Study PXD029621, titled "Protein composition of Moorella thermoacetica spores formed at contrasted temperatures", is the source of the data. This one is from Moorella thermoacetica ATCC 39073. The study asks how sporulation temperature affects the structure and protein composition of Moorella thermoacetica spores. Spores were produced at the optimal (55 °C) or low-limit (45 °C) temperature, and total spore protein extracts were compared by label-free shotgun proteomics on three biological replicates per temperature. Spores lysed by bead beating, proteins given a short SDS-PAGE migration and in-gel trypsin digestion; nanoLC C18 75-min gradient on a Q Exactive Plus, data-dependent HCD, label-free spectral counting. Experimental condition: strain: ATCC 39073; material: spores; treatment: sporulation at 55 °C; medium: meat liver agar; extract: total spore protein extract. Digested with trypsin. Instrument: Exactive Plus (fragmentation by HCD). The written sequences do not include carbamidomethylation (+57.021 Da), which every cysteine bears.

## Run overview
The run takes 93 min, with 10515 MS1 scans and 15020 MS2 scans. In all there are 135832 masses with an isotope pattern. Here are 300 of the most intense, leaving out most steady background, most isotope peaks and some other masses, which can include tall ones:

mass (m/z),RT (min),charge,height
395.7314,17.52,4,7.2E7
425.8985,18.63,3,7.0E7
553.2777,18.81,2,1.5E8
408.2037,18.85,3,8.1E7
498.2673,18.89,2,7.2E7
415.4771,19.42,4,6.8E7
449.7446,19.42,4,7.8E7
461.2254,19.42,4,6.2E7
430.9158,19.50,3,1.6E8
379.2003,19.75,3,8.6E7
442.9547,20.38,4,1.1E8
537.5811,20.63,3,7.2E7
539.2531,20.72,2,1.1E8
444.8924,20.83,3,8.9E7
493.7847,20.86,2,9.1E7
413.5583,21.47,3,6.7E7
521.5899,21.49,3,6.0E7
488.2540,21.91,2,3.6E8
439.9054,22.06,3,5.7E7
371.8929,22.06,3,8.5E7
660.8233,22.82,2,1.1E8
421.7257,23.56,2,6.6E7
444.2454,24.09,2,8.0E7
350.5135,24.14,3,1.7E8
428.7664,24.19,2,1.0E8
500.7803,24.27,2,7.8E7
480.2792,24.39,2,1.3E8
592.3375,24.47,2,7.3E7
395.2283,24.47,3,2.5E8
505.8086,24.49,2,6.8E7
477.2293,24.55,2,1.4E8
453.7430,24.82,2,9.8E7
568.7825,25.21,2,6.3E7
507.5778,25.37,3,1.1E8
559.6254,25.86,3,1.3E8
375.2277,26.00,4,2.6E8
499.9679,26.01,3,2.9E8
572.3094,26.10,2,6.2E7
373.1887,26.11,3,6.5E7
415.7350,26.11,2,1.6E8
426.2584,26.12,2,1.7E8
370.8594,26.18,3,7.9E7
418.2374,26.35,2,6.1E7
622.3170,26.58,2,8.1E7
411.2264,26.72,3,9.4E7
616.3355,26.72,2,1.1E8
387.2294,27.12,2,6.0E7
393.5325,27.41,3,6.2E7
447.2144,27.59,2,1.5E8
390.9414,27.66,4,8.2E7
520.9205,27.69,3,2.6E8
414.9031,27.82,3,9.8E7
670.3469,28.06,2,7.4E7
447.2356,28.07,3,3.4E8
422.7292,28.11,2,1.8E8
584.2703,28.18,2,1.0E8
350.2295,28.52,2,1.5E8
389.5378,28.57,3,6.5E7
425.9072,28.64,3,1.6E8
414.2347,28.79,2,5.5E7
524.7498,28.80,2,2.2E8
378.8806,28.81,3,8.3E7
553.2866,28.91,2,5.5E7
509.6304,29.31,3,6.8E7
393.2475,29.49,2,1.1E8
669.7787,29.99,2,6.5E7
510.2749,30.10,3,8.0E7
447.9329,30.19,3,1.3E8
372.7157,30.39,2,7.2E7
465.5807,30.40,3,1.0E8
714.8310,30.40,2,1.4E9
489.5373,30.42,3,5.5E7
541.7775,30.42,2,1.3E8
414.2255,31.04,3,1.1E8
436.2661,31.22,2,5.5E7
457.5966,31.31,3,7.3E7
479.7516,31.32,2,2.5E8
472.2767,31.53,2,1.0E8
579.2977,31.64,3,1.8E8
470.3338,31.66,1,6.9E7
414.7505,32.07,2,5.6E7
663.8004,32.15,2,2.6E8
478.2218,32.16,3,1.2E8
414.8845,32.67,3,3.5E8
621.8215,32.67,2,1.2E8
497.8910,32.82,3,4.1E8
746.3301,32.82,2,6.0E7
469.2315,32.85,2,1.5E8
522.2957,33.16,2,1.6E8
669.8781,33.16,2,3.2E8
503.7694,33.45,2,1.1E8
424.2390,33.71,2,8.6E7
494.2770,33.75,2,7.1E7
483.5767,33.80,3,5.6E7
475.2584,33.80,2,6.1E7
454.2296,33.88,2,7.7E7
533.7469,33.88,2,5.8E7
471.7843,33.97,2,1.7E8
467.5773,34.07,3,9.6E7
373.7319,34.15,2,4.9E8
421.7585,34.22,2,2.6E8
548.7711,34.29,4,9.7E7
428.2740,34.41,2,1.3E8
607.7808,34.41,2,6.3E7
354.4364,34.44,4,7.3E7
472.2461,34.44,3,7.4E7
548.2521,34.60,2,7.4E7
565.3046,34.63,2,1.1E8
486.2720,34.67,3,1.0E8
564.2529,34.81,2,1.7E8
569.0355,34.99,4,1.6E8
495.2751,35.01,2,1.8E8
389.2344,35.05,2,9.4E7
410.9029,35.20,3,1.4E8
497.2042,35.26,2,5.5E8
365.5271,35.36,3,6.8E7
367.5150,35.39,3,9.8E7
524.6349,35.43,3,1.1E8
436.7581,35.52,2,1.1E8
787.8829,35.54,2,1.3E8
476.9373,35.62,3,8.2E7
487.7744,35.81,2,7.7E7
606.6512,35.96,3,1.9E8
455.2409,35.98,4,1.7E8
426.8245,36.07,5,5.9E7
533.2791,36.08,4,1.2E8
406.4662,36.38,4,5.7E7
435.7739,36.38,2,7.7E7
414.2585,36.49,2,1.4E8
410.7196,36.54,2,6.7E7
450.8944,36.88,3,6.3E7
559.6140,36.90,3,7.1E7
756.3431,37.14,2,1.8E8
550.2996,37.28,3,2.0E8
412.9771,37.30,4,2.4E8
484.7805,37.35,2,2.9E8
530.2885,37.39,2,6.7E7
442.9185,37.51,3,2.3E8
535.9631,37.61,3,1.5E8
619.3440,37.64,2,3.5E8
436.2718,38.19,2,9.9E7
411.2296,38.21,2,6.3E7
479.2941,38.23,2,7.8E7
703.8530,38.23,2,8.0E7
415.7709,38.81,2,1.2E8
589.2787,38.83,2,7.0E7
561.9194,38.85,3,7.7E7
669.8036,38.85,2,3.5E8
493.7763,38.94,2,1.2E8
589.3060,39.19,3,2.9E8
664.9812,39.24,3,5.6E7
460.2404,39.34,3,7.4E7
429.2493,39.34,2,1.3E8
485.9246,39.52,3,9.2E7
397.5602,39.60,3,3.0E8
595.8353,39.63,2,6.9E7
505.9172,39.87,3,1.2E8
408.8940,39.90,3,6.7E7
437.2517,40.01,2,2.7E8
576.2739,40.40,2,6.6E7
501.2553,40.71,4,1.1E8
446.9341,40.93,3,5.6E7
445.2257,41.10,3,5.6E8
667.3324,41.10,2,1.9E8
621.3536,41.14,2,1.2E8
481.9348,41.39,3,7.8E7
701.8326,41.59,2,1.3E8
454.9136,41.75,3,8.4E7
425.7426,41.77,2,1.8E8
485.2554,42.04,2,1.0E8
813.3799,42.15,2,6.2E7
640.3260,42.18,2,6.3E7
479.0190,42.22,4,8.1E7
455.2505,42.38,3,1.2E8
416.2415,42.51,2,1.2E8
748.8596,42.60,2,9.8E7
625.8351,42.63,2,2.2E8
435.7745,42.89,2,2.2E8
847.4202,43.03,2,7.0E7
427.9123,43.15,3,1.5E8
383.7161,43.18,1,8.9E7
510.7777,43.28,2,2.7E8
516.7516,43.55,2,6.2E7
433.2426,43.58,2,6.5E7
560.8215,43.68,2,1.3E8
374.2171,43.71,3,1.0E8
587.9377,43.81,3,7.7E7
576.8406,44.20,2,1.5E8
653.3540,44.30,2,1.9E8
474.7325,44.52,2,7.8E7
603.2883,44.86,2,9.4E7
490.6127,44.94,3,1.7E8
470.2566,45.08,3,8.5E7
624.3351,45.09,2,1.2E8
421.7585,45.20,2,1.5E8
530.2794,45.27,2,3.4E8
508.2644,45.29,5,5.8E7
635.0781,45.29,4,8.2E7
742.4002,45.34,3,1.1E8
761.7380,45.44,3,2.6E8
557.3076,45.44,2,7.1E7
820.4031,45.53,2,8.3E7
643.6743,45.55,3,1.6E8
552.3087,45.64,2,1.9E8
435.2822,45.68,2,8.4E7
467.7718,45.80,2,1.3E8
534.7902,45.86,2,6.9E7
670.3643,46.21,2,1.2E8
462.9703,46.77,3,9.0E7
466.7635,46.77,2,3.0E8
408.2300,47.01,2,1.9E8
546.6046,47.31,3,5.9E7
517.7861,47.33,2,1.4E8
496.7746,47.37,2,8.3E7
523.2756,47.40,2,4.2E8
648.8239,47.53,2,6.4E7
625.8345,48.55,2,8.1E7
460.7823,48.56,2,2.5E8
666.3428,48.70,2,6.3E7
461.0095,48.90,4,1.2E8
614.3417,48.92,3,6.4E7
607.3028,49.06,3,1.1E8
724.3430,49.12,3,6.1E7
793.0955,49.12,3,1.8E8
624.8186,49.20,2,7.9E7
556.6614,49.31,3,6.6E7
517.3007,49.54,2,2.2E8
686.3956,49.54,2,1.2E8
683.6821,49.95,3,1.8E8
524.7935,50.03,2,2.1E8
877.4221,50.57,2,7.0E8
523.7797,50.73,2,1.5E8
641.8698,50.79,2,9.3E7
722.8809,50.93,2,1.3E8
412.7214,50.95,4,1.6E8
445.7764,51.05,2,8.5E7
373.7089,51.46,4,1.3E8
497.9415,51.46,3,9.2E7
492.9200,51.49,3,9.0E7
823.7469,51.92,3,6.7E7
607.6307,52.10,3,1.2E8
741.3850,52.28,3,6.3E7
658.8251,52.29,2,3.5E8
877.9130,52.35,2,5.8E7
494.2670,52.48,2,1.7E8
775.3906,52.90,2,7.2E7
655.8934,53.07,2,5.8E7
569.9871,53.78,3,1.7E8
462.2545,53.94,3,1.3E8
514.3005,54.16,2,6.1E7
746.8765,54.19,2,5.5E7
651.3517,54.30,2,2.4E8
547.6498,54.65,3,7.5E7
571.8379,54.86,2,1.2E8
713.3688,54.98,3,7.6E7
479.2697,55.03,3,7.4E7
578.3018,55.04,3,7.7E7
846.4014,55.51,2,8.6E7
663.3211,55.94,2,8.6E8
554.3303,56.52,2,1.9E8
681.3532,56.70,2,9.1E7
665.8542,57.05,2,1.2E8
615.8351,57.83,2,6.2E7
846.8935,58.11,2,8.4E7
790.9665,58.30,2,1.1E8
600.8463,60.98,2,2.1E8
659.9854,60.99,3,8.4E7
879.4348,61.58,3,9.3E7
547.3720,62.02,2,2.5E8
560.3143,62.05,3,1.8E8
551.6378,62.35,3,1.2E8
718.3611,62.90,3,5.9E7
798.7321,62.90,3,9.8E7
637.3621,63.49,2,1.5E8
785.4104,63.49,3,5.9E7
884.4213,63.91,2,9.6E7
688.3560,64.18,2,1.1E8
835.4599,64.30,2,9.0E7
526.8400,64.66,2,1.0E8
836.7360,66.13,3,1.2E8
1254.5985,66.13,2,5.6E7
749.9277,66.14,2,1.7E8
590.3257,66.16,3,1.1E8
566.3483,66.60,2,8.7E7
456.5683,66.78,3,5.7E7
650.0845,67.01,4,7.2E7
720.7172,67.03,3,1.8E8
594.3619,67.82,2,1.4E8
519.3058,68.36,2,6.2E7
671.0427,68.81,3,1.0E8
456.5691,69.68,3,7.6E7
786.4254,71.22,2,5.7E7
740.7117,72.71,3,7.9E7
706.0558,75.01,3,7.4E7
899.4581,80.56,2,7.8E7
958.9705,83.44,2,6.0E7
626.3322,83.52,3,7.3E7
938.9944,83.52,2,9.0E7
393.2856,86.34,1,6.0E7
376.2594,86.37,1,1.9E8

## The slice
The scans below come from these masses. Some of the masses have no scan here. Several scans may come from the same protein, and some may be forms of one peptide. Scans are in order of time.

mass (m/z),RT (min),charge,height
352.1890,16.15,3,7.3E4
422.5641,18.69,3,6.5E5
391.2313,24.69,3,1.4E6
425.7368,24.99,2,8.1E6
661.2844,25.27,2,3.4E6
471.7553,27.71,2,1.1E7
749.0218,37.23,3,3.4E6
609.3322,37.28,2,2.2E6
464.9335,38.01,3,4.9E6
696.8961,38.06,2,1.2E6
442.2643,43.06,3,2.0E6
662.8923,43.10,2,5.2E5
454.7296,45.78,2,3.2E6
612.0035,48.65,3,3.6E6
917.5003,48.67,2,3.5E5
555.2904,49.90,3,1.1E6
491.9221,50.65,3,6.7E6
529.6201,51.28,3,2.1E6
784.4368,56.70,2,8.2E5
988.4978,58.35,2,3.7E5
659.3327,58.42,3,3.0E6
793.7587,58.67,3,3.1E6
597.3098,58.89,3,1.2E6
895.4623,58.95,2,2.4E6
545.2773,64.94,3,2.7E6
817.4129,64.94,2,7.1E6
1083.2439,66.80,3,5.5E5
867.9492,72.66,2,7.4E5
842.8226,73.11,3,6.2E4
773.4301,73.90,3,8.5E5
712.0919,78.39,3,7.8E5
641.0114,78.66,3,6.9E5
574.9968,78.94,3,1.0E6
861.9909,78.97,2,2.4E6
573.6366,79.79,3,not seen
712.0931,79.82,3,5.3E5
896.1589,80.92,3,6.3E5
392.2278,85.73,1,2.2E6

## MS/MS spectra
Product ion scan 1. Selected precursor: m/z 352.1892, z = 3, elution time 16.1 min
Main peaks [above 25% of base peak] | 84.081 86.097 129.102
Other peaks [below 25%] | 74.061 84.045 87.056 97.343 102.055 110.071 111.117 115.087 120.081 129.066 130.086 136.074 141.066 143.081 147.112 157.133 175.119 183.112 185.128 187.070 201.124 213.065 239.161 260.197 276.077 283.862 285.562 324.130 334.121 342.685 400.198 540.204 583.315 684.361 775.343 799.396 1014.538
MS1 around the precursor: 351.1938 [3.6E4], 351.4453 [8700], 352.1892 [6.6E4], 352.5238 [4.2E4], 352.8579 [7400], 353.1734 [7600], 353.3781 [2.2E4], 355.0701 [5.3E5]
Peak assignments: y1++ = 74.061, E-H2O immonium = 84.045, K-NH3 immonium = 84.081, L/I immonium = 86.097, E immonium = 102.055, H immonium = 110.071, internal AA-CO = 115.087, y1-H2O = 129.102, y1-NH3 = 130.086, internal AA = 143.081, y1 = 147.112, a2 = 157.133, b2 = 185.128, internal AD = 187.070, y2 = 260.197, internal GHE = 324.130, y6++ = 342.685, y7++ = 400.198, y5 = 583.315, y6 = 684.361, y7 = 799.396
Shortlist: {"LAADTGHEIK": "confident, 99%"}

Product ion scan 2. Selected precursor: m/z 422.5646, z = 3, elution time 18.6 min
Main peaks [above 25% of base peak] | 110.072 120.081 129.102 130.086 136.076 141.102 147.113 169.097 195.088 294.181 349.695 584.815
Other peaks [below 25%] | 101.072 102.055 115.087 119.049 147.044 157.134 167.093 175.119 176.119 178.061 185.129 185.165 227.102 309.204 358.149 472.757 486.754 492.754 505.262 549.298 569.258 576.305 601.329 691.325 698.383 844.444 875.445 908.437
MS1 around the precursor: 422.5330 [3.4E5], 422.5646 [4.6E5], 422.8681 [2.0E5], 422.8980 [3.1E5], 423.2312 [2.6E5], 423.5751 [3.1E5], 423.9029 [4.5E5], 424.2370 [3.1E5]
Peak assignments: E immonium = 102.055, H immonium = 110.072, F immonium = 120.081, y1-H2O = 129.102, y1-NH3 = 130.086, a2 = 141.102, y1 = 147.113, b2 = 169.097, y2 = 294.181, b9++ = 486.754, y8++ = 492.754, y9++ = 549.298, y10-NH3++ = 576.305, y10++ = 584.815
Shortlist: {"PAINHRGPEFK": "confident, 99%"}

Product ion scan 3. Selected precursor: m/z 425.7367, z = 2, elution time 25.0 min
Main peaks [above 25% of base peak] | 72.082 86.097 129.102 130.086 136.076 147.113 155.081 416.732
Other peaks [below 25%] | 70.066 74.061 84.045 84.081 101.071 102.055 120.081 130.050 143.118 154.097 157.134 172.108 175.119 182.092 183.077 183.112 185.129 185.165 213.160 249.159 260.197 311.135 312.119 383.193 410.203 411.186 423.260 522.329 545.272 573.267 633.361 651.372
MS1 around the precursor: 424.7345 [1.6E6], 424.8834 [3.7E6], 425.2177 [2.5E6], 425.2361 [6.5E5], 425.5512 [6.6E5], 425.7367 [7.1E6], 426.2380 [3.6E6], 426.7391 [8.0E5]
Peak assignments: V immonium = 72.082, E-H2O immonium = 84.045, K-NH3 immonium = 84.081, L/I immonium = 86.097, a1 = 101.071, E immonium = 102.055, y1-H2O = 129.102, y1-NH3 = 130.086, Y immonium = 136.076, y1 = 147.113, a2 = 172.108, b2-H2O = 182.092, b2-NH3 = 183.077, y2 = 260.197, b3-H2O = 311.135, b3-NH3 = 312.119, b4-H2O = 410.203, b4-NH3 = 411.186, parent-H2O++ = 416.732, y3 = 423.260, y4 = 522.329, b5-H2O = 573.267, y5-H2O = 633.361, y5 = 651.372
Shortlist: {"QAEVYIK": "confident, 99%"}

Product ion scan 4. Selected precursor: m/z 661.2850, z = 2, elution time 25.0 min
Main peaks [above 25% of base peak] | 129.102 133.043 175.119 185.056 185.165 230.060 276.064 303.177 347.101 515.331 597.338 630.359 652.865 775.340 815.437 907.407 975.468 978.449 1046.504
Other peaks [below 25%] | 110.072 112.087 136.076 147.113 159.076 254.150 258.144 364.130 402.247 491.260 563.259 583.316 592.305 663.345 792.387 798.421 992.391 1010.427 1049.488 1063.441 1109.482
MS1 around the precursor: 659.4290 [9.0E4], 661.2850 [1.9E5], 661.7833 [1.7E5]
Peak assignments: R-NH3 immonium = 112.087, a1 = 133.043, y1 = 175.119, b2 = 276.064, y2 = 303.177, b3 = 347.101, y3 = 402.247, y4 = 515.331, y5 = 630.359, y7 = 815.437, y8 = 975.468, y9 = 1046.504
Shortlist: {"CDACGQDLVQR": "confident, 99%"}

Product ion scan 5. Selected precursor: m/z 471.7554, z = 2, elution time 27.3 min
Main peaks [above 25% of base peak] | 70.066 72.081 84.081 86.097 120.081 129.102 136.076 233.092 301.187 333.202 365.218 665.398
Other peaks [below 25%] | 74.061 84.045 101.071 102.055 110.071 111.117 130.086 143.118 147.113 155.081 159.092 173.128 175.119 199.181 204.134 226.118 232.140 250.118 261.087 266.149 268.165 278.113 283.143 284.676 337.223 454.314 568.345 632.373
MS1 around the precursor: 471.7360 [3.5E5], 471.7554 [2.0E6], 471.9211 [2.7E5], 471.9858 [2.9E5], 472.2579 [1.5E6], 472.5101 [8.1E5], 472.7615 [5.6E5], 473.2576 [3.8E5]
Peak assignments: P immonium = 70.066, V immonium = 72.081, K-NH3 immonium = 84.081, y1-H2O = 129.102, y1-NH3 = 130.086, Y immonium = 136.076, y1 = 147.113, internal PG = 155.081, y2 = 204.134, a2 = 250.118, b2-NH3 = 261.087, internal PPA = 266.149, internal PAV = 268.165, b2 = 278.113, y6++ = 284.676, y3 = 301.187, y7++ = 333.202, internal PPAV = 365.218, y6 = 568.345, y7 = 665.398
Shortlist: {"YNPPAVPGK": "confident, 99%"}

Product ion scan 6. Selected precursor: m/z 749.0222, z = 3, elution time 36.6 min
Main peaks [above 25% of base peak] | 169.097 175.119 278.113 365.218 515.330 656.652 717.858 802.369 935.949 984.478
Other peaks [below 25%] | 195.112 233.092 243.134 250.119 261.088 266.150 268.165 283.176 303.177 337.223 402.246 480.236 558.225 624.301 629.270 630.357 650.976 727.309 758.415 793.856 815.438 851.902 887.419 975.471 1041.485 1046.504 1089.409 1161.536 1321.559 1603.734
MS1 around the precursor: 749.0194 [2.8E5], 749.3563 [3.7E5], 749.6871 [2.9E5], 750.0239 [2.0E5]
Compared with scan 4, the neutral mass is about 923.49 Da heavier. Shared peaks include scan 4's y1, y2, y3, y4, y5, y7, y8 and y9.
Peak assignments: internal PA = 169.097, y1 = 175.119, internal PP = 195.112, a2 = 250.119, b2-NH3 = 261.088, internal PPA = 266.150, internal PAV = 268.165, b2 = 278.113, internal PGK = 283.176, y2 = 303.177, internal PPAV = 365.218, y3 = 402.246, y4 = 515.330, y17+++ = 624.301, internal PGKCDA = 629.270, y5 = 630.357, y18+++ = 656.652, y6 = 758.415, y14-NH3++ = 793.856, y14++ = 802.369, y7 = 815.438, y15++ = 851.902, y16++ = 887.419, y17++ = 935.949, y8 = 975.471, y18++ = 984.478, y9 = 1046.504, y10 = 1161.536, y11 = 1321.559, y14 = 1603.734
Shortlist: {"YNPPAVPGKCDACGQDLVQR": "confident, 99%"}

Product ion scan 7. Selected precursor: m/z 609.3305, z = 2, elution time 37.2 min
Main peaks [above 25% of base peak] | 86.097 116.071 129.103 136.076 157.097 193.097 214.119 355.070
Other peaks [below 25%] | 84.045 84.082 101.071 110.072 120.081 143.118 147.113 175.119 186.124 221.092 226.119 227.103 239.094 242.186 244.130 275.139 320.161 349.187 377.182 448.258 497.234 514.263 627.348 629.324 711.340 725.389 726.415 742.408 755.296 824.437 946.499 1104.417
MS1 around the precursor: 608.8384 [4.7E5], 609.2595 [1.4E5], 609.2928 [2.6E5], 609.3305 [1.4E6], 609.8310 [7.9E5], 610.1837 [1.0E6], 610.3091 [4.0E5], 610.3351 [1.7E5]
Peak assignments: E-H2O immonium = 84.045, K-NH3 immonium = 84.082, L/I immonium = 86.097, Q immonium = 101.071, y1 = 116.071, a2 = 129.103, Y immonium = 136.076, b2 = 157.097, a3 = 186.124, internal GY-CO = 193.097, b3 = 214.119, internal GY = 221.092, y2-H2O = 226.119, y2-NH3 = 227.103, internal LK = 242.186, y2 = 244.130, internal VGY = 320.161, a4 = 349.187, b4 = 377.182, internal KEQQ = 514.263, y5 = 629.324, y6-NH3 = 725.389, y6 = 742.408
Shortlist: {"GVGYVLKEQQP": "confident, 99%"}

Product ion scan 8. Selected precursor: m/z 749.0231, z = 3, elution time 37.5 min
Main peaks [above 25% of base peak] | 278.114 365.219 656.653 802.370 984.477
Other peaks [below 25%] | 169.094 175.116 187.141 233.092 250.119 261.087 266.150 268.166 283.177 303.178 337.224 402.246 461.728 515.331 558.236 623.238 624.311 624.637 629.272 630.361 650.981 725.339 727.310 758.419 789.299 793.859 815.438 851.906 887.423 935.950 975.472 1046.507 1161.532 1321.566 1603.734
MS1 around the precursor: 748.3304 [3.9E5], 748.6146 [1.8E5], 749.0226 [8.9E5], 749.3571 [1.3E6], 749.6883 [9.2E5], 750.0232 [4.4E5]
The same precursor as scan 6. Recurring here: that scan's y11, y14, y14++, y15++, y16++, y17++, y18++ and y18+++.
Peak assignments: a2 = 250.119, b2-NH3 = 261.087, internal PPA = 266.150, internal PAV = 268.166, b2 = 278.114, internal PGK = 283.177, y2 = 303.178, internal PPAV = 365.219, y3 = 402.246, y4 = 515.331, internal PGKCD = 558.236, b6-H2O = 624.311, internal PGKCDA = 629.272, y5 = 630.361, y18+++ = 656.653, y12++ = 725.339, y6 = 758.419, y14-NH3++ = 793.859, y14++ = 802.370, y7 = 815.438, y15++ = 851.906, y16++ = 887.423, y17++ = 935.950, y8 = 975.472, y18++ = 984.477, y9 = 1046.507, y10 = 1161.532, y11 = 1321.566, y14 = 1603.734
Shortlist: {"YNPPAVPGKCDACGQDLVQR": "confident, 99%"}

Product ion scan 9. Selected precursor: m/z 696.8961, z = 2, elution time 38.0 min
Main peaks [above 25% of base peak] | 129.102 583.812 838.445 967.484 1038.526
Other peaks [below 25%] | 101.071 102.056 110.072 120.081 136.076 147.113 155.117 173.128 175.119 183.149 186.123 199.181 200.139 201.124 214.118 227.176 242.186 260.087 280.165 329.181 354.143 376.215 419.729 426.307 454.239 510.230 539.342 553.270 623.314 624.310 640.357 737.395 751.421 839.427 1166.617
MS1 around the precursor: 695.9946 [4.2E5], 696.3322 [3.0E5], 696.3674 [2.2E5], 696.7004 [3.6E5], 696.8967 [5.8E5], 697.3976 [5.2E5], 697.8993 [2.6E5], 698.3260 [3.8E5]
Peak assignments: E immonium = 102.056, Y immonium = 136.076, y1 = 175.119, a2 = 199.181, internal KA = 200.139, b2 = 227.176, internal LK = 242.186, internal KAE = 329.181, y8++ = 419.729, b4 = 426.307, y5 = 553.270, y11++ = 583.812, y6 = 624.310, y12++ = 640.357, y7 = 737.395, y8 = 838.445, y9 = 967.484, y10 = 1038.526, y11 = 1166.617
Shortlist: {"LLKAETLAGSYAR": "confident, 99%"}

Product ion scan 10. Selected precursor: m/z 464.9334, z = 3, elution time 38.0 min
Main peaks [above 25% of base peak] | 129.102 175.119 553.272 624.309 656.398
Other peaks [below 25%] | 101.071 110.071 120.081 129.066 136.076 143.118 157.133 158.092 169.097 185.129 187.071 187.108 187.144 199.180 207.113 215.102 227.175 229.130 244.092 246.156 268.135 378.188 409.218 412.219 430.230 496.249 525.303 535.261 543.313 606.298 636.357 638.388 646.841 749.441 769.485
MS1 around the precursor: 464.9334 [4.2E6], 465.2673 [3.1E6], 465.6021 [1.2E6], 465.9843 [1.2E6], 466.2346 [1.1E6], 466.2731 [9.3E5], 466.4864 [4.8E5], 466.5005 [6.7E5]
The same neutral mass as scan 9, at another charge and at about the same time. Shared peaks include that scan's b2, y1, y5 and y6.
Peak assignments: internal AG-CO = 101.071, internal AG = 129.066, Y immonium = 136.076, internal LA-CO = 157.133, y1-NH3 = 158.092, y1 = 175.119, internal LA = 185.129, a2 = 199.180, b2 = 227.175, y2-NH3 = 229.130, y2 = 246.156, y5-H2O++ = 268.135, y3 = 409.218, internal KAET = 430.230, y4 = 496.249, y5-H2O = 535.261, y5 = 553.272, y6-H2O = 606.298, y6 = 624.309, b6-H2O = 638.388, b6 = 656.398, b7 = 769.485
Shortlist: {"LLKAETLAGSYAR": "confident, 99%"}

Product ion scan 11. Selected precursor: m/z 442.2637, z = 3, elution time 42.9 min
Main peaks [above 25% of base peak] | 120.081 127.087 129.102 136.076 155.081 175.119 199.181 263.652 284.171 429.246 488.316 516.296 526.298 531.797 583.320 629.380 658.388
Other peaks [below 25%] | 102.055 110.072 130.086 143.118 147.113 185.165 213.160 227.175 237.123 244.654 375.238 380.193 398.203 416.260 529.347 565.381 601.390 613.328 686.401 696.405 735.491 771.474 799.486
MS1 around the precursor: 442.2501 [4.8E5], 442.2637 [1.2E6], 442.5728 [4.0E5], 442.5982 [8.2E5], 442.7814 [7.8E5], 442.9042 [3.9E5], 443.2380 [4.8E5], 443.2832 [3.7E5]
Peak assignments: y1-H2O = 129.102, y1-NH3 = 130.086, y1 = 147.113, y6++ = 263.652, internal PPGAG = 380.193, y5 = 429.246, b4 = 516.296, y6 = 526.298, b5-CH4SO = 565.381, y7 = 583.320, a5 = 601.390, b5 = 629.380, y8 = 696.405, b7-CH4SO = 735.491, b7 = 799.486
Shortlist: {"M(+15.99)RLVLLGPPGAGK": "confident, 99%"}

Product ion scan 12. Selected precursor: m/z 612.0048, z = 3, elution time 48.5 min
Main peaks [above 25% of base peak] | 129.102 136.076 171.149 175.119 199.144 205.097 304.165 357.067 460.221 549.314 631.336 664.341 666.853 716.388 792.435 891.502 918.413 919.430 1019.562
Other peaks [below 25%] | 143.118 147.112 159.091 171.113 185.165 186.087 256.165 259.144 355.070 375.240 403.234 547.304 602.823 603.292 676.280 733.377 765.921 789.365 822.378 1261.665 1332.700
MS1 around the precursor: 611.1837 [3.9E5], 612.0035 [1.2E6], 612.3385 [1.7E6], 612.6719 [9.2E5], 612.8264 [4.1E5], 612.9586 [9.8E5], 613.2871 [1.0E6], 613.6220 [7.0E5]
Peak assignments: internal VA-CO = 143.118, internal VA = 171.113, internal VV-CO = 171.149, y1 = 175.119, internal GQ = 186.087, internal VV = 199.144, b2 = 205.097, internal GVV = 256.165, b3 = 304.165, a4 = 375.240, b4 = 403.234, y4 = 549.314, y11++ = 602.823, y12++ = 631.336, y5 = 664.341, y13++ = 666.853, y14++ = 716.388, y15++ = 765.921, y6 = 792.435, y7 = 891.502, y9 = 1019.562, y12 = 1261.665, y13 = 1332.700
Shortlist: {"FGVVVAGGQGAVKDQVFR": "confident, 99%"}

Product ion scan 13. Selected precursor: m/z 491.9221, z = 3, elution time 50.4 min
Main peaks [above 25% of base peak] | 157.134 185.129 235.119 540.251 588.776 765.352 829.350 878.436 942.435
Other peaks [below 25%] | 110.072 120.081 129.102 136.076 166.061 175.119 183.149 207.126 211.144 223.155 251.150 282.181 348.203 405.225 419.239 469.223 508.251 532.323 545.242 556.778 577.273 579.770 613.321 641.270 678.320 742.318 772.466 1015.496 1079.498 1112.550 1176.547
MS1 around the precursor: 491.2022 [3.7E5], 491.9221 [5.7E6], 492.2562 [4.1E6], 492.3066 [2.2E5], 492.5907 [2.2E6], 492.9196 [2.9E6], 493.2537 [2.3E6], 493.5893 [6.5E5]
Peak assignments: H immonium = 110.072, F immonium = 120.081, a2 = 157.134, y1 = 175.119, internal IP-CO = 183.149, b2 = 185.129, internal PH-CO = 207.126, internal IP = 211.144, internal HI-CO = 223.155, internal PH = 235.119, internal HI = 251.150, internal AIP = 282.181, internal IPH = 348.203, y3-CH4SO = 405.225, internal AIPH = 419.239, y3 = 469.223, y9-CH4SO++ = 508.251, b5 = 532.323, y9++ = 540.251, y10-CH4SO++ = 556.778, y5-CH4SO = 577.273, y10-H2O++ = 579.770, y10++ = 588.776, y5 = 641.270, y6-CH4SO = 678.320, y6 = 742.318, y7-CH4SO = 765.352, y7 = 829.350, y8-CH4SO = 878.436, y8 = 942.435, y9-CH4SO = 1015.496, y9 = 1079.498, y10-CH4SO = 1112.550, y10 = 1176.547
Shortlist: {"LAIPHISTGDM(+15.99)FR": "confident, 99%"}

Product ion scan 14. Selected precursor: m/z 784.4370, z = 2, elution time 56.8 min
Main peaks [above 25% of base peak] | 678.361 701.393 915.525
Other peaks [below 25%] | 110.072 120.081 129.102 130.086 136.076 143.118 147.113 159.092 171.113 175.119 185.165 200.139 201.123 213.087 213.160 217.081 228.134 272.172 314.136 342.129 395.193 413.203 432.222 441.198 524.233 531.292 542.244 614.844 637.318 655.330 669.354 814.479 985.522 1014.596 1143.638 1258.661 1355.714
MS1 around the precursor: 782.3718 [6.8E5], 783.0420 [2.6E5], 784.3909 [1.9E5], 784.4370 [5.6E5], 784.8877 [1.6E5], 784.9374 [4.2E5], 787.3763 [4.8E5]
Peak assignments: internal IG-CO = 143.118, internal IG = 171.113, y1 = 175.119, a2 = 185.165, internal VQ-CO = 200.139, internal VT = 201.123, internal PD = 213.087, b2 = 213.160, internal VQ = 228.134, internal PDE = 342.129, y3 = 432.222, internal VPDE = 441.198, y4 = 531.292, internal PDEVT = 542.244, internal PDEVTI = 655.330, y12-H2O++ = 669.354, y12++ = 678.361, y6 = 701.393, y7 = 814.479, y8 = 915.525, y9 = 1014.596, y10 = 1143.638, y11 = 1258.661, y12 = 1355.714
Shortlist: {"LVPDEVTIGLVQER": "confident, 99%"}

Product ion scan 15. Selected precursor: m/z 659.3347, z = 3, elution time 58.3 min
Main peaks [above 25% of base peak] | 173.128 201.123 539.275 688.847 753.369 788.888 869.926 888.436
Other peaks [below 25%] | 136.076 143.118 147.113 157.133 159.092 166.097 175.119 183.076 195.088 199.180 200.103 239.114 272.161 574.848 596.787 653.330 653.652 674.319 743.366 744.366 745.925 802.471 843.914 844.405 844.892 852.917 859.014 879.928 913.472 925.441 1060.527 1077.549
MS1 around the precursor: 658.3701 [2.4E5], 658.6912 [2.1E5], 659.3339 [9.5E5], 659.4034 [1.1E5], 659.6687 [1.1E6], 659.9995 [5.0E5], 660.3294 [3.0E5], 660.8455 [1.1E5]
Peak assignments: W immonium = 159.092, a2 = 173.128, y1 = 175.119, internal AQ = 200.103, b2 = 201.123, b3 = 272.161, y9++ = 539.275, y10++ = 596.787, y11++ = 653.330, parent-NH3+++ = 653.652, y6-NH3 = 674.319, y12++ = 688.847, y13-H2O++ = 744.366, y13++ = 753.369, y14++ = 788.888, y15-H2O++ = 843.914, y15-NH3++ = 844.405, y15++ = 852.917, y16-NH3++ = 879.928, y16++ = 888.436, y9 = 1077.549
Shortlist: {"TVAQAEALDSWLSSRGER": "confident, 99%"}

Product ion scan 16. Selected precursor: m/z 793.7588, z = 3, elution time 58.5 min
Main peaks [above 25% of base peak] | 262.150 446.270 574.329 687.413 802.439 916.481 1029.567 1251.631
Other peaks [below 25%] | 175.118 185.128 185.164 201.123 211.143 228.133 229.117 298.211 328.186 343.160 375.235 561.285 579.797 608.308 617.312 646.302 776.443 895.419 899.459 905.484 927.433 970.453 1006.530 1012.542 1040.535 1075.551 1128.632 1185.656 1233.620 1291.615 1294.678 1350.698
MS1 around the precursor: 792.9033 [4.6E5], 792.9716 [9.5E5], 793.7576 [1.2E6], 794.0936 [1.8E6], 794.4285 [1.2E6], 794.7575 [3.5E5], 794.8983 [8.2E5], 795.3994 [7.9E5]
Peak assignments: y1 = 175.118, b2 = 185.128, internal IS = 201.123, internal VQ = 228.133, internal DI = 229.117, y2 = 262.150, b3 = 298.211, internal LND = 343.160, y3 = 375.235, y4 = 446.270, y5 = 574.329, b12-H2O++ = 617.312, y6 = 687.413, b7 = 776.443, y7 = 802.439, y8-NH3 = 899.459, b8 = 905.484, y8 = 916.481, b9 = 1006.530, y9-NH3 = 1012.542, y9 = 1029.567, b10-H2O = 1075.551, y10 = 1128.632, y11 = 1185.656, b12-H2O = 1233.620, b12 = 1251.631, b13 = 1350.698
Shortlist: {"AILVQHNETSTGVLNDIQAISR": "confident, 99%"}

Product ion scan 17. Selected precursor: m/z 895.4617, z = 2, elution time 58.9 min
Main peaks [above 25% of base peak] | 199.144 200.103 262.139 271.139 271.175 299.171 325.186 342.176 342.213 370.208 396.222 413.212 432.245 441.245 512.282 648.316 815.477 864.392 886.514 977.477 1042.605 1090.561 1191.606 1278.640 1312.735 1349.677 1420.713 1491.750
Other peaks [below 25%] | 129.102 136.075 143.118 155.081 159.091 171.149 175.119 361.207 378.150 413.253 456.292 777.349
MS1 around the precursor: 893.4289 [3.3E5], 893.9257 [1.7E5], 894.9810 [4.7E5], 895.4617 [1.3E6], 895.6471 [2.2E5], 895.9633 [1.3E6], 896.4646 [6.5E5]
Peak assignments: y1-H2O = 129.102, b3 = 200.103, y2 = 262.139, a4 = 271.175, b4 = 299.171, a5 = 342.213, y3 = 361.207, b5 = 370.208, a6 = 413.253, y4 = 432.245, b6 = 441.245, b7 = 512.282, y6 = 648.316, y8 = 864.392, y9 = 977.477, y10 = 1090.561, y11 = 1191.606, y12 = 1278.640, y13 = 1349.677, y14 = 1420.713, y15 = 1491.750
Shortlist: {"GAAVAAASTILSESEAVDK": "confident, 99%"}

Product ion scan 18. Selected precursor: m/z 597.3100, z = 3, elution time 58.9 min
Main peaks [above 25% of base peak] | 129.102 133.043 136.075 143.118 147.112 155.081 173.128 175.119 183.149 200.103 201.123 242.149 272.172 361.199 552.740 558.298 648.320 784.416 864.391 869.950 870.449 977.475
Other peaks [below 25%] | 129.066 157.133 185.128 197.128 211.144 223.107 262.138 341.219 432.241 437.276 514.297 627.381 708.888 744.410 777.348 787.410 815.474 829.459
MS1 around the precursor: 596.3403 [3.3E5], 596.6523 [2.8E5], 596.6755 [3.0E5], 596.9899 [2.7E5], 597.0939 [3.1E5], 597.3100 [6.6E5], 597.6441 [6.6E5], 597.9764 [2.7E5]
The same neutral mass as scan 17, at another charge and at about the same time. The peaks in common include that scan's b3, y2, y4, y6, y8 and y9.
Peak assignments: b2 = 129.066, y1-H2O = 129.102, y1 = 147.112, b3 = 200.103, internal AAV = 242.149, y2 = 262.138, y4 = 432.241, y6 = 648.320, y8 = 864.391, y9 = 977.475
Shortlist: {"GAAVAAASTILSESEAVDK": "confident, 99%"}

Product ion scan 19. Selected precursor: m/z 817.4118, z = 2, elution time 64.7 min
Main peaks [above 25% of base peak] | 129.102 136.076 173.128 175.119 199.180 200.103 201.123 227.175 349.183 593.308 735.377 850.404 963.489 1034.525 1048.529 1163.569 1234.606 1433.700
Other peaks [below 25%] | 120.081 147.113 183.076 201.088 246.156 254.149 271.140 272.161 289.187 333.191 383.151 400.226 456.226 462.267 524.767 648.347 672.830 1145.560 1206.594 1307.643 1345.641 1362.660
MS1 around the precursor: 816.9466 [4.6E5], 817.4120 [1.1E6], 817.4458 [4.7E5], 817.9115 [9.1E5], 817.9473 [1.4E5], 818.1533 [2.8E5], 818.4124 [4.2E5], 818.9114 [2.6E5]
Compared with scan 15, the neutral mass is about 342.17 Da lighter. Recurring here: that scan's b2, b3 and y1. Shifted by that mass: that scan's y9 to 735.377 (y6 here).
Peak assignments: a2 = 173.128, y1 = 175.119, internal AE-H2O = 183.076, internal AQ = 200.103, internal AE = 201.088, b2 = 201.123, b3-H2O = 254.149, internal AQA = 271.140, b3 = 272.161, y3 = 349.183, y4 = 462.267, y5 = 648.347, y12-H2O++ = 672.830, y6 = 735.377, y7 = 850.404, y8 = 963.489, y9 = 1034.525, y10-H2O = 1145.560, y10 = 1163.569, y11 = 1234.606, y12-NH3 = 1345.641, y12 = 1362.660, y13 = 1433.700
Shortlist: {"TVAQAEALDSWLSSR": "confident, 99%"}

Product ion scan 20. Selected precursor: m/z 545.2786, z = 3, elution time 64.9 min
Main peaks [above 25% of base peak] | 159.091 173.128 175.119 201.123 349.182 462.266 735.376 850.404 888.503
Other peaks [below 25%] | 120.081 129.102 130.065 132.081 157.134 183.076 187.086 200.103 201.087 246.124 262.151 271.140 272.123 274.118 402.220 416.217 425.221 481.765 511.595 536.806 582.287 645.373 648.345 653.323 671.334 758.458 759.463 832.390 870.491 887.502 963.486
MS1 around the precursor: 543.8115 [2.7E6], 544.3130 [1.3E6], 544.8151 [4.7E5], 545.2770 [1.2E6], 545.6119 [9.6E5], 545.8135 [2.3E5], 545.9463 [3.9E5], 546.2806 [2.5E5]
Same neutral mass as scan 19, in a different charge state and at about the same time. Shared peaks include scan 19's b2, y1, y3, y4, y5, y6, y7 and y8.
Peak assignments: W immonium = 159.091, a2 = 173.128, y1 = 175.119, internal AE-H2O = 183.076, internal AQ = 200.103, internal AE = 201.087, b2 = 201.123, internal SW-CO = 246.124, y2 = 262.151, internal AQA = 271.140, internal AEA = 272.123, internal SW = 274.118, y3 = 349.182, y4 = 462.266, y14+++ = 511.595, y10++ = 582.287, y5 = 648.345, b7-H2O = 653.323, b7 = 671.334, y6 = 735.376, y7-H2O = 832.390, y7 = 850.404, y8 = 963.486
Shortlist: {"TVAQAEALDSWLSSR": "confident, 99%"}

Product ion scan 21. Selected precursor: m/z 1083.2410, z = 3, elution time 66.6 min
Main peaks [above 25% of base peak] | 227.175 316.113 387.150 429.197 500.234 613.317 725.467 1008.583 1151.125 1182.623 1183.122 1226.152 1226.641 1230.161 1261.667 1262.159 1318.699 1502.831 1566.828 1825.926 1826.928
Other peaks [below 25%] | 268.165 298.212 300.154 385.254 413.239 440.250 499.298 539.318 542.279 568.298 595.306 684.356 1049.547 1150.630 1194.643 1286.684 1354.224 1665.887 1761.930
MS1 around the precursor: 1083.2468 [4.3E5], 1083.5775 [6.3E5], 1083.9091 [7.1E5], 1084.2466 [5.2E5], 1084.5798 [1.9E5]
Peak assignments: b2 = 227.175, internal PAV = 268.165, b3 = 298.212, internal LAD = 300.154, internal ADE = 316.113, y3 = 385.254, internal ADEA = 387.150, b4 = 413.239, internal LADE = 429.197, internal PAVTA = 440.250, y4 = 499.298, internal PAVTAV = 539.318, b5 = 542.279, b6-H2O = 595.306, b6 = 613.317, y6 = 725.467, y9 = 1008.583, y22-CH4SO++ = 1150.630, y22-CH4SO++ isotope = 1151.125, y22++ = 1182.623, y22++ isotope = 1183.122, y24++ = 1261.667, y24++ isotope = 1262.159, y14-CH4SO = 1502.831, y14 = 1566.828, y15 = 1665.887, y16-CH4SO = 1761.930, y16 = 1825.926, y16 isotope = 1826.928
Shortlist: {"LLADEAIASPAVTAVCVPEGM(+15.99)KPADIINPLR": "confident, 99%"}

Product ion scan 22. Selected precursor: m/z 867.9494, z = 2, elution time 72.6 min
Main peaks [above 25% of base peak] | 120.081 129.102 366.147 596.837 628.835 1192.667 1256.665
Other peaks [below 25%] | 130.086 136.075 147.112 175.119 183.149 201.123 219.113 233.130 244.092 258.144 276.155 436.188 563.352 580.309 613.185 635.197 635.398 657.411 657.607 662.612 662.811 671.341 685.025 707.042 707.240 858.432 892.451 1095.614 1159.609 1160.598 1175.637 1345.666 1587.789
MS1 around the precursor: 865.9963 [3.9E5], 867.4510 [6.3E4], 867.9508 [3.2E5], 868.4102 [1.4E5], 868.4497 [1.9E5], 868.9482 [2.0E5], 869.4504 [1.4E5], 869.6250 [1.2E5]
Peak assignments: F immonium = 120.081, y1 = 175.119, b2 = 219.113, b3 = 366.147, y11++ = 580.309, y12-CH4SO++ = 596.837, y12++ = 628.835, y8 = 892.451, y11-CH4SO = 1095.614, y11 = 1159.609, y12-CH4SO = 1192.667, y12 = 1256.665
Shortlist: {"AFM(+15.99)LPPGLTM(+15.99)LAVGER": "fairly confident, 90%"}

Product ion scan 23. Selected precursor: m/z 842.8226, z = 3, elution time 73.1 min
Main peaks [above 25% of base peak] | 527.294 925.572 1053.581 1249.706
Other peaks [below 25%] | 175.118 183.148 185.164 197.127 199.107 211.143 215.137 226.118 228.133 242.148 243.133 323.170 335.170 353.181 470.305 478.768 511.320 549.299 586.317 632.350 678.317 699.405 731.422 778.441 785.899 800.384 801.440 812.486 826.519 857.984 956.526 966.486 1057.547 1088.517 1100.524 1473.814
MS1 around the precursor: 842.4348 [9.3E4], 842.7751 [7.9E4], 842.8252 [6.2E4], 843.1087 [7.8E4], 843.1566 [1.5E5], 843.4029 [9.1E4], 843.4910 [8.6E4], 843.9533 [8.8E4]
Peak assignments: y1 = 175.118, internal LP-CO = 183.148, internal PV = 197.127, internal PT = 199.107, internal LP = 211.143, internal PQ = 226.118, internal QV = 228.133, internal QI = 242.148, internal PPQ = 323.170, internal PGPT = 353.181, y9++ = 478.768, y10++ = 527.294, internal PGPTPV = 549.299, b5 = 586.317, y6 = 632.350, b6 = 699.405, y7 = 731.422, y16++ = 801.440, b7 = 812.486, y17++ = 857.984, b8 = 925.572, y9 = 956.526, y10 = 1053.581, y12 = 1249.706
Shortlist: {"TDKQILLLPGPTPVPPQVALAMAR": "fairly confident, 90%"}

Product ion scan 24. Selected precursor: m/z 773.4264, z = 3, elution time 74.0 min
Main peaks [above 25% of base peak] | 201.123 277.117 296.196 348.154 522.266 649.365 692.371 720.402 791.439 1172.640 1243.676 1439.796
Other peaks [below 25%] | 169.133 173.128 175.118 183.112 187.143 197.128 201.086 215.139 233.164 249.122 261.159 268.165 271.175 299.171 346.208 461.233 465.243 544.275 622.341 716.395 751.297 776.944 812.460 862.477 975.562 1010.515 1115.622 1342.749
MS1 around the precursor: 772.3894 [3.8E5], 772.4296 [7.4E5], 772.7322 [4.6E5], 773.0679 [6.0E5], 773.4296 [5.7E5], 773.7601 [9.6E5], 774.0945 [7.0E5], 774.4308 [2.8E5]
Peak assignments: no assignments
Shortlist: no peptide assigned

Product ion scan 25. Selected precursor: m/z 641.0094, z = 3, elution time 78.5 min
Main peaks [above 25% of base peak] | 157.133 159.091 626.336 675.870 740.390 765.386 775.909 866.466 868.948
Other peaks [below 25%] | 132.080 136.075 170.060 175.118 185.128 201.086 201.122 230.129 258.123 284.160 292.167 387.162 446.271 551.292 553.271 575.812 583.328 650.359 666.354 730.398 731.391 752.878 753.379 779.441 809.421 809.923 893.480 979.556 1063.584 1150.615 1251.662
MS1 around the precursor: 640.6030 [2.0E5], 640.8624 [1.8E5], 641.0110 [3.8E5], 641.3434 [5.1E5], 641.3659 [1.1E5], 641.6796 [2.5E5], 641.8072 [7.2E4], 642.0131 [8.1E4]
Peak assignments: a2 = 157.133, W immonium = 159.091, y1 = 175.118, b2 = 185.128, internal AE = 201.086, internal VT = 201.122, internal WA-CO = 230.129, internal WA = 258.123, internal WAE = 387.162, y4 = 551.292, b5-H2O = 553.271, y10++ = 575.812, y11++ = 626.336, y5 = 650.359, y12++ = 675.870, y13-H2O++ = 731.391, y13++ = 740.390, y6 = 765.386, y14++ = 775.909, y15++ = 868.948, y7 = 893.480, y9 = 1063.584, y10 = 1150.615, y11 = 1251.662
Shortlist: {"ALWAEVTSGLKDVFQTR": "confident, 99%"}

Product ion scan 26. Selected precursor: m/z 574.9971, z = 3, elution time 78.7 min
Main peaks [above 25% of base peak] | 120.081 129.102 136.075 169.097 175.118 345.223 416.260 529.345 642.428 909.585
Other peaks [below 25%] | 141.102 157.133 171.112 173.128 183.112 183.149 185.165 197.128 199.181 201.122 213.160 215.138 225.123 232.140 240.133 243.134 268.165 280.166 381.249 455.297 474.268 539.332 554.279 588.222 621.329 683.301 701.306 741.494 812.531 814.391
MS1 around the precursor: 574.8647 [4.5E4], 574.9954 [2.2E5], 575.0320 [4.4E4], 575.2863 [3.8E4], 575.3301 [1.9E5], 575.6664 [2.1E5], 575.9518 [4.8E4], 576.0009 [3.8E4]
Peak assignments: internal PA-CO = 141.102, internal PA = 169.097, internal AV = 171.112, y1 = 175.118, internal VI-CO = 185.165, internal VI = 213.160, a2 = 215.138, b2-H2O = 225.123, y2 = 232.140, b2 = 243.134, internal PAV = 268.165, y3 = 345.223, internal IPAV = 381.249, y4 = 416.260, y9++ = 455.297, y5 = 529.345, y6 = 642.428, b7-H2O = 683.301, b7 = 701.306, y7 = 741.494, y8 = 812.531, b8 = 814.391, y9 = 909.585
Shortlist: {"EIDGSQAIPAVILAIGR": "confident, 99%"}

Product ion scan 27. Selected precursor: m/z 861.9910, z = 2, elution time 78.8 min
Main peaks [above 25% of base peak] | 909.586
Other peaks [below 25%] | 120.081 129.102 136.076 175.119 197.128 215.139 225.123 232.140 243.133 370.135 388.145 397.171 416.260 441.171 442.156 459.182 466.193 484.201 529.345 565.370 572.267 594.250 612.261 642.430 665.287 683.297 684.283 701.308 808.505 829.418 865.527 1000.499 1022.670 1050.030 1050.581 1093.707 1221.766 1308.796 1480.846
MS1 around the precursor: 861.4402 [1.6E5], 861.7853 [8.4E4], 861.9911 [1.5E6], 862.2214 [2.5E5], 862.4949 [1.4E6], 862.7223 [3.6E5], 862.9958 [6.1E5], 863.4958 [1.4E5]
Same neutral mass as scan 26, in a different charge state and at about the same time. Shared peaks include scan 26's b2, b7, y1, y2, y4, y5, y6 and y9.
Peak assignments: y1 = 175.119, a2 = 215.139, b2-H2O = 225.123, y2 = 232.140, b2 = 243.133, internal DGSQ = 388.145, b4-H2O = 397.171, y4 = 416.260, b5-H2O = 484.201, y5 = 529.345, internal PAVILA = 565.370, b6-H2O = 612.261, y6 = 642.430, b7-H2O = 683.297, b7-NH3 = 684.283, b7 = 701.308, y9 = 909.586, y10 = 1022.670, y11 = 1093.707, y12 = 1221.766, y13 = 1308.796, y15 = 1480.846
Shortlist: {"EIDGSQAIPAVILAIGR": "confident, 99%"}

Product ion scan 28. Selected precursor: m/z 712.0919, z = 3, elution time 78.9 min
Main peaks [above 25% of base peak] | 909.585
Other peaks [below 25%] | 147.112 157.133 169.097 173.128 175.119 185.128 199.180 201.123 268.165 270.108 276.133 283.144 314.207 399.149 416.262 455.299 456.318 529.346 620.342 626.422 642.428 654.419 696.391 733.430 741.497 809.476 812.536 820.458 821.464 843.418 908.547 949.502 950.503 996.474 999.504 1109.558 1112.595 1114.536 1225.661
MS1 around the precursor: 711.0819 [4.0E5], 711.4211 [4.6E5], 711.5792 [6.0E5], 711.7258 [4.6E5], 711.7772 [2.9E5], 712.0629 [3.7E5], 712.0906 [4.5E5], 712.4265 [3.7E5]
Compared with scan 26, the neutral mass is about 411.28 Da heavier. The peaks in common include that scan's y1, y4, y5, y6, y7, y8, y9 and y9++. Moved by the same mass: scan 26's b2 to 654.419 (b6 here), b7 to 1112.595 (b11 here).
Peak assignments: internal AI-CO = 157.133, internal PA = 169.097, y1 = 175.119, internal AI = 185.128, internal PAV = 268.165, y4 = 416.262, y9++ = 455.299, y5 = 529.346, a6 = 626.422, y6 = 642.428, b6 = 654.419, y7 = 741.497, y8 = 812.536, y9 = 909.585, b11 = 1112.595
Shortlist: {"GLLKEIDGSQAIPAVILAIGR": "fairly confident, 90%"}
Probably mixed in: VPKLEEIVFQESLGTMLAK, charge 3, m/z 711.39; its peaks: y1 = 147.112, y6 = 620.342, b6 = 696.391, y7 = 733.430, b7 = 809.476, y8 = 820.458, b8 = 908.547, y9 = 949.502

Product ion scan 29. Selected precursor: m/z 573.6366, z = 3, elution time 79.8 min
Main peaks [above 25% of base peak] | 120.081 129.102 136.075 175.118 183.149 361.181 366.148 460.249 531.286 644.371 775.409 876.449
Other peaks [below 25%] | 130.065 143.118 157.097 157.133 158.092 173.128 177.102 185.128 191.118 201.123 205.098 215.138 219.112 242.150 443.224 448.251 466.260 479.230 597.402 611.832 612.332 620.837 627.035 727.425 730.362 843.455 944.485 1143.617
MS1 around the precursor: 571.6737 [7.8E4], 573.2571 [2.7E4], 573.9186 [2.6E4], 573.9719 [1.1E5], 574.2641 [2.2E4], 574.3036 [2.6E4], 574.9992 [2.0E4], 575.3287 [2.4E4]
Against scan 22, this peptide measures about 16.00 Da lighter. Shared peaks include scan 22's b2, b3 and y1. Moved by the same mass, divided by the ion's charge: that scan's y8 to 876.449, y11 to 1143.617, y12++ to 620.837.
Peak assignments: F immonium = 120.081, internal VG-CO = 129.102, internal VG = 157.097, internal LA-CO = 157.133, y1-NH3 = 158.092, y1 = 175.118, internal LA = 185.128, a2 = 191.118, internal LT = 215.138, b2 = 219.112, y3 = 361.181, b3 = 366.148, y4-NH3 = 443.224, y4 = 460.249, b4 = 479.230, y5 = 531.286, y12-H2O++ = 611.832, y12-H2O++ isotope = 612.332, y12++ = 620.837, y6 = 644.371, b7 = 730.362, y7 = 775.409, y8 = 876.449, b9 = 944.485, y11 = 1143.617
Shortlist: {"AFM(+15.99)LPPGLTMLAVGER": "confident, 99%"}

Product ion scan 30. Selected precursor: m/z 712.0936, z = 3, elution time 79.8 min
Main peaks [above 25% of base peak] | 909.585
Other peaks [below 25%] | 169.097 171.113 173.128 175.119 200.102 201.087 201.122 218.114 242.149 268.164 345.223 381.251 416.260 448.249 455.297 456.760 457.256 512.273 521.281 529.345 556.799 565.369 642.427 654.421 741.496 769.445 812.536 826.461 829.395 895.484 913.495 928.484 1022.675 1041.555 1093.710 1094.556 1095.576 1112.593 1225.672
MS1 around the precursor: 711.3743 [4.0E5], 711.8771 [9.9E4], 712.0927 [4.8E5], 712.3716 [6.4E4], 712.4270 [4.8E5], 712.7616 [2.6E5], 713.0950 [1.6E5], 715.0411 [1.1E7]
The same precursor as scan 28. Shared peaks include that scan's y1, y4, y5, y6, y7, y8, y9 and y9++.
Peak assignments: internal PA = 169.097, b2 = 171.113, y1 = 175.119, internal QA = 200.102, internal AIG = 242.149, internal PAV = 268.164, y3 = 345.223, internal IPAV = 381.251, y4 = 416.260, b9-H2O++ = 448.249, y9++ = 455.297, b9++ = 457.256, b10-H2O++ = 512.273, b10++ = 521.281, y5 = 529.345, b11++ = 556.799, internal PAVILA = 565.369, y6 = 642.427, b6 = 654.421, y7 = 741.496, b7 = 769.445, y8 = 812.536, b8 = 826.461, b9-H2O = 895.484, y9 = 909.585, b9 = 913.495, y10 = 1022.675, b10 = 1041.555, y11 = 1093.710, b11-NH3 = 1095.576, b11 = 1112.593, b12 = 1225.672
Shortlist: {"GLLKEIDGSQAIPAVILAIGR": "confident, 99%"}

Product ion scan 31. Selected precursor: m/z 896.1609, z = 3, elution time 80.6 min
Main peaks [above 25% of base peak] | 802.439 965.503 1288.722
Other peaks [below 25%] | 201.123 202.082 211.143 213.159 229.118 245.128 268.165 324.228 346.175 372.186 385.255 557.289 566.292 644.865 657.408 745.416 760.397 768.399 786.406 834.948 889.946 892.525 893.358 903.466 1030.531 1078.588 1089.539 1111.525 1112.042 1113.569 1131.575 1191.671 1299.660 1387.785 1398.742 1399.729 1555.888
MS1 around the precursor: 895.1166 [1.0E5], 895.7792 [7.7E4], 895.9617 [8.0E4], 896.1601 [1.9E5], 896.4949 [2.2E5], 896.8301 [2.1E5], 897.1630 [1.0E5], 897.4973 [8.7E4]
Peak assignments: internal SL = 201.123, b2 = 202.082, internal PL = 211.143, internal PF = 245.128, internal PAV = 268.165, internal PLL = 324.228, internal TPF = 346.175, b4 = 372.186, b11-H2O++ = 557.289, b11++ = 566.292, y11++ = 644.865, y6 = 745.416, b8-H2O = 768.399, b8 = 786.406, y7 = 802.439, y8 = 965.503, b10 = 1030.531, y9 = 1078.588, b11-H2O = 1113.569, b11 = 1131.575, y10 = 1191.671, y11 = 1288.722, b13 = 1299.660, y12 = 1387.785, b14 = 1398.742, y14 = 1555.888
Shortlist: {"NSGLKGQTPFTPAVPLLYGLQESLR": "confident, 99%"}

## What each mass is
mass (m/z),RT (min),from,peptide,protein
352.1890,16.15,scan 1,LAADTGHEIK,Tritium exchange subunit (Q2RMI0)
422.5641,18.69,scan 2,PAINHRGPEFK,Tritium exchange subunit (Q2RMI0)
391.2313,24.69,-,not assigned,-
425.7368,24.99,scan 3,QAEVYIK,adk
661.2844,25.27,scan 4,CDACGQDLVQR,adk
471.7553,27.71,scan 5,YNPPAVPGK,adk
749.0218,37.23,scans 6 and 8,YNPPAVPGKCDACGQDLVQR,adk
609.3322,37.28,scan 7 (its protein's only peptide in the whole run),GVGYVLKEQQP,Stage 0 sporulation protein A homolog (Q2RJE4) (rests on one peptide)
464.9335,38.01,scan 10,LLKAETLAGSYAR,Tritium exchange subunit (Q2RMI0)
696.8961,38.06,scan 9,LLKAETLAGSYAR,Tritium exchange subunit (Q2RMI0)
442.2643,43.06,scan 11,M(+15.99)RLVLLGPPGAGK,adk
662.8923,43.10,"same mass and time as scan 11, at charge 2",M(+15.99)RLVLLGPPGAGK,adk
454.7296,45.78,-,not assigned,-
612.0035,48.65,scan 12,FGVVVAGGQGAVKDQVFR,Tritium exchange subunit (Q2RMI0)
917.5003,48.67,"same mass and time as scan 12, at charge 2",FGVVVAGGQGAVKDQVFR,Tritium exchange subunit (Q2RMI0)
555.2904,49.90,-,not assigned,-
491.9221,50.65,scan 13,LAIPHISTGDM(+15.99)FR,adk
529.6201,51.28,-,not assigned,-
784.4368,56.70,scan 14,LVPDEVTIGLVQER,adk
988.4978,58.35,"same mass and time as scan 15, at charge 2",TVAQAEALDSWLSSRGER,adk
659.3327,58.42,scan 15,TVAQAEALDSWLSSRGER,adk
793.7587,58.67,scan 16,AILVQHNETSTGVLNDIQAISR,Tritium exchange subunit (Q2RMI0)
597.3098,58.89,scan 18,GAAVAAASTILSESEAVDK,Tritium exchange subunit (Q2RMI0)
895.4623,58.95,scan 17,GAAVAAASTILSESEAVDK,Tritium exchange subunit (Q2RMI0)
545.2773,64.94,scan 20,TVAQAEALDSWLSSR,adk
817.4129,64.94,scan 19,TVAQAEALDSWLSSR,adk
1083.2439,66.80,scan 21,LLADEAIASPAVTAVCVPEGM(+15.99)KPADIINPLR,Tritium exchange subunit (Q2RMI0)
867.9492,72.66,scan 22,AFM(+15.99)LPPGLTM(+15.99)LAVGER,Tritium exchange subunit (Q2RMI0)
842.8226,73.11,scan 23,TDKQILLLPGPTPVPPQVALAMAR,Tritium exchange subunit (Q2RMI0)
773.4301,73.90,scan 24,not assigned,-
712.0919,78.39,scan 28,GLLKEIDGSQAIPAVILAIGR,adk
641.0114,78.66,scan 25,ALWAEVTSGLKDVFQTR,Tritium exchange subunit (Q2RMI0)
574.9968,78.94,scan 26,EIDGSQAIPAVILAIGR,adk
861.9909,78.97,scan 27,EIDGSQAIPAVILAIGR,adk
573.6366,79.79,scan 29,AFM(+15.99)LPPGLTMLAVGER,Tritium exchange subunit (Q2RMI0)
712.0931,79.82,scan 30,GLLKEIDGSQAIPAVILAIGR,adk
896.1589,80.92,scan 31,NSGLKGQTPFTPAVPLLYGLQESLR,Tritium exchange subunit (Q2RMI0)
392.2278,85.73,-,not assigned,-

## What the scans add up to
- Scans 1, 2, 9, 10, 12, 16, 17, 18, 21, 22, 23, 25, 29 and 31: 11 peptides of Tritium exchange subunit (Moth_0019, Q2RMI0). These scans cover residues 2-53, 124-155, 194-209, 231-268, 287-317, 320-337 and 370-388 of its 388 residues.
- Scans 3, 4, 5, 6, 8, 11, 13, 14, 15, 19, 20, 26, 27, 28 and 30: 11 peptides of Adenylate kinase (adk, Q2RFR8). These scans cover residues 1-13, 24-36, 48-54, 58-71, 89-106, 141-160 and 190-210 of its 217 residues.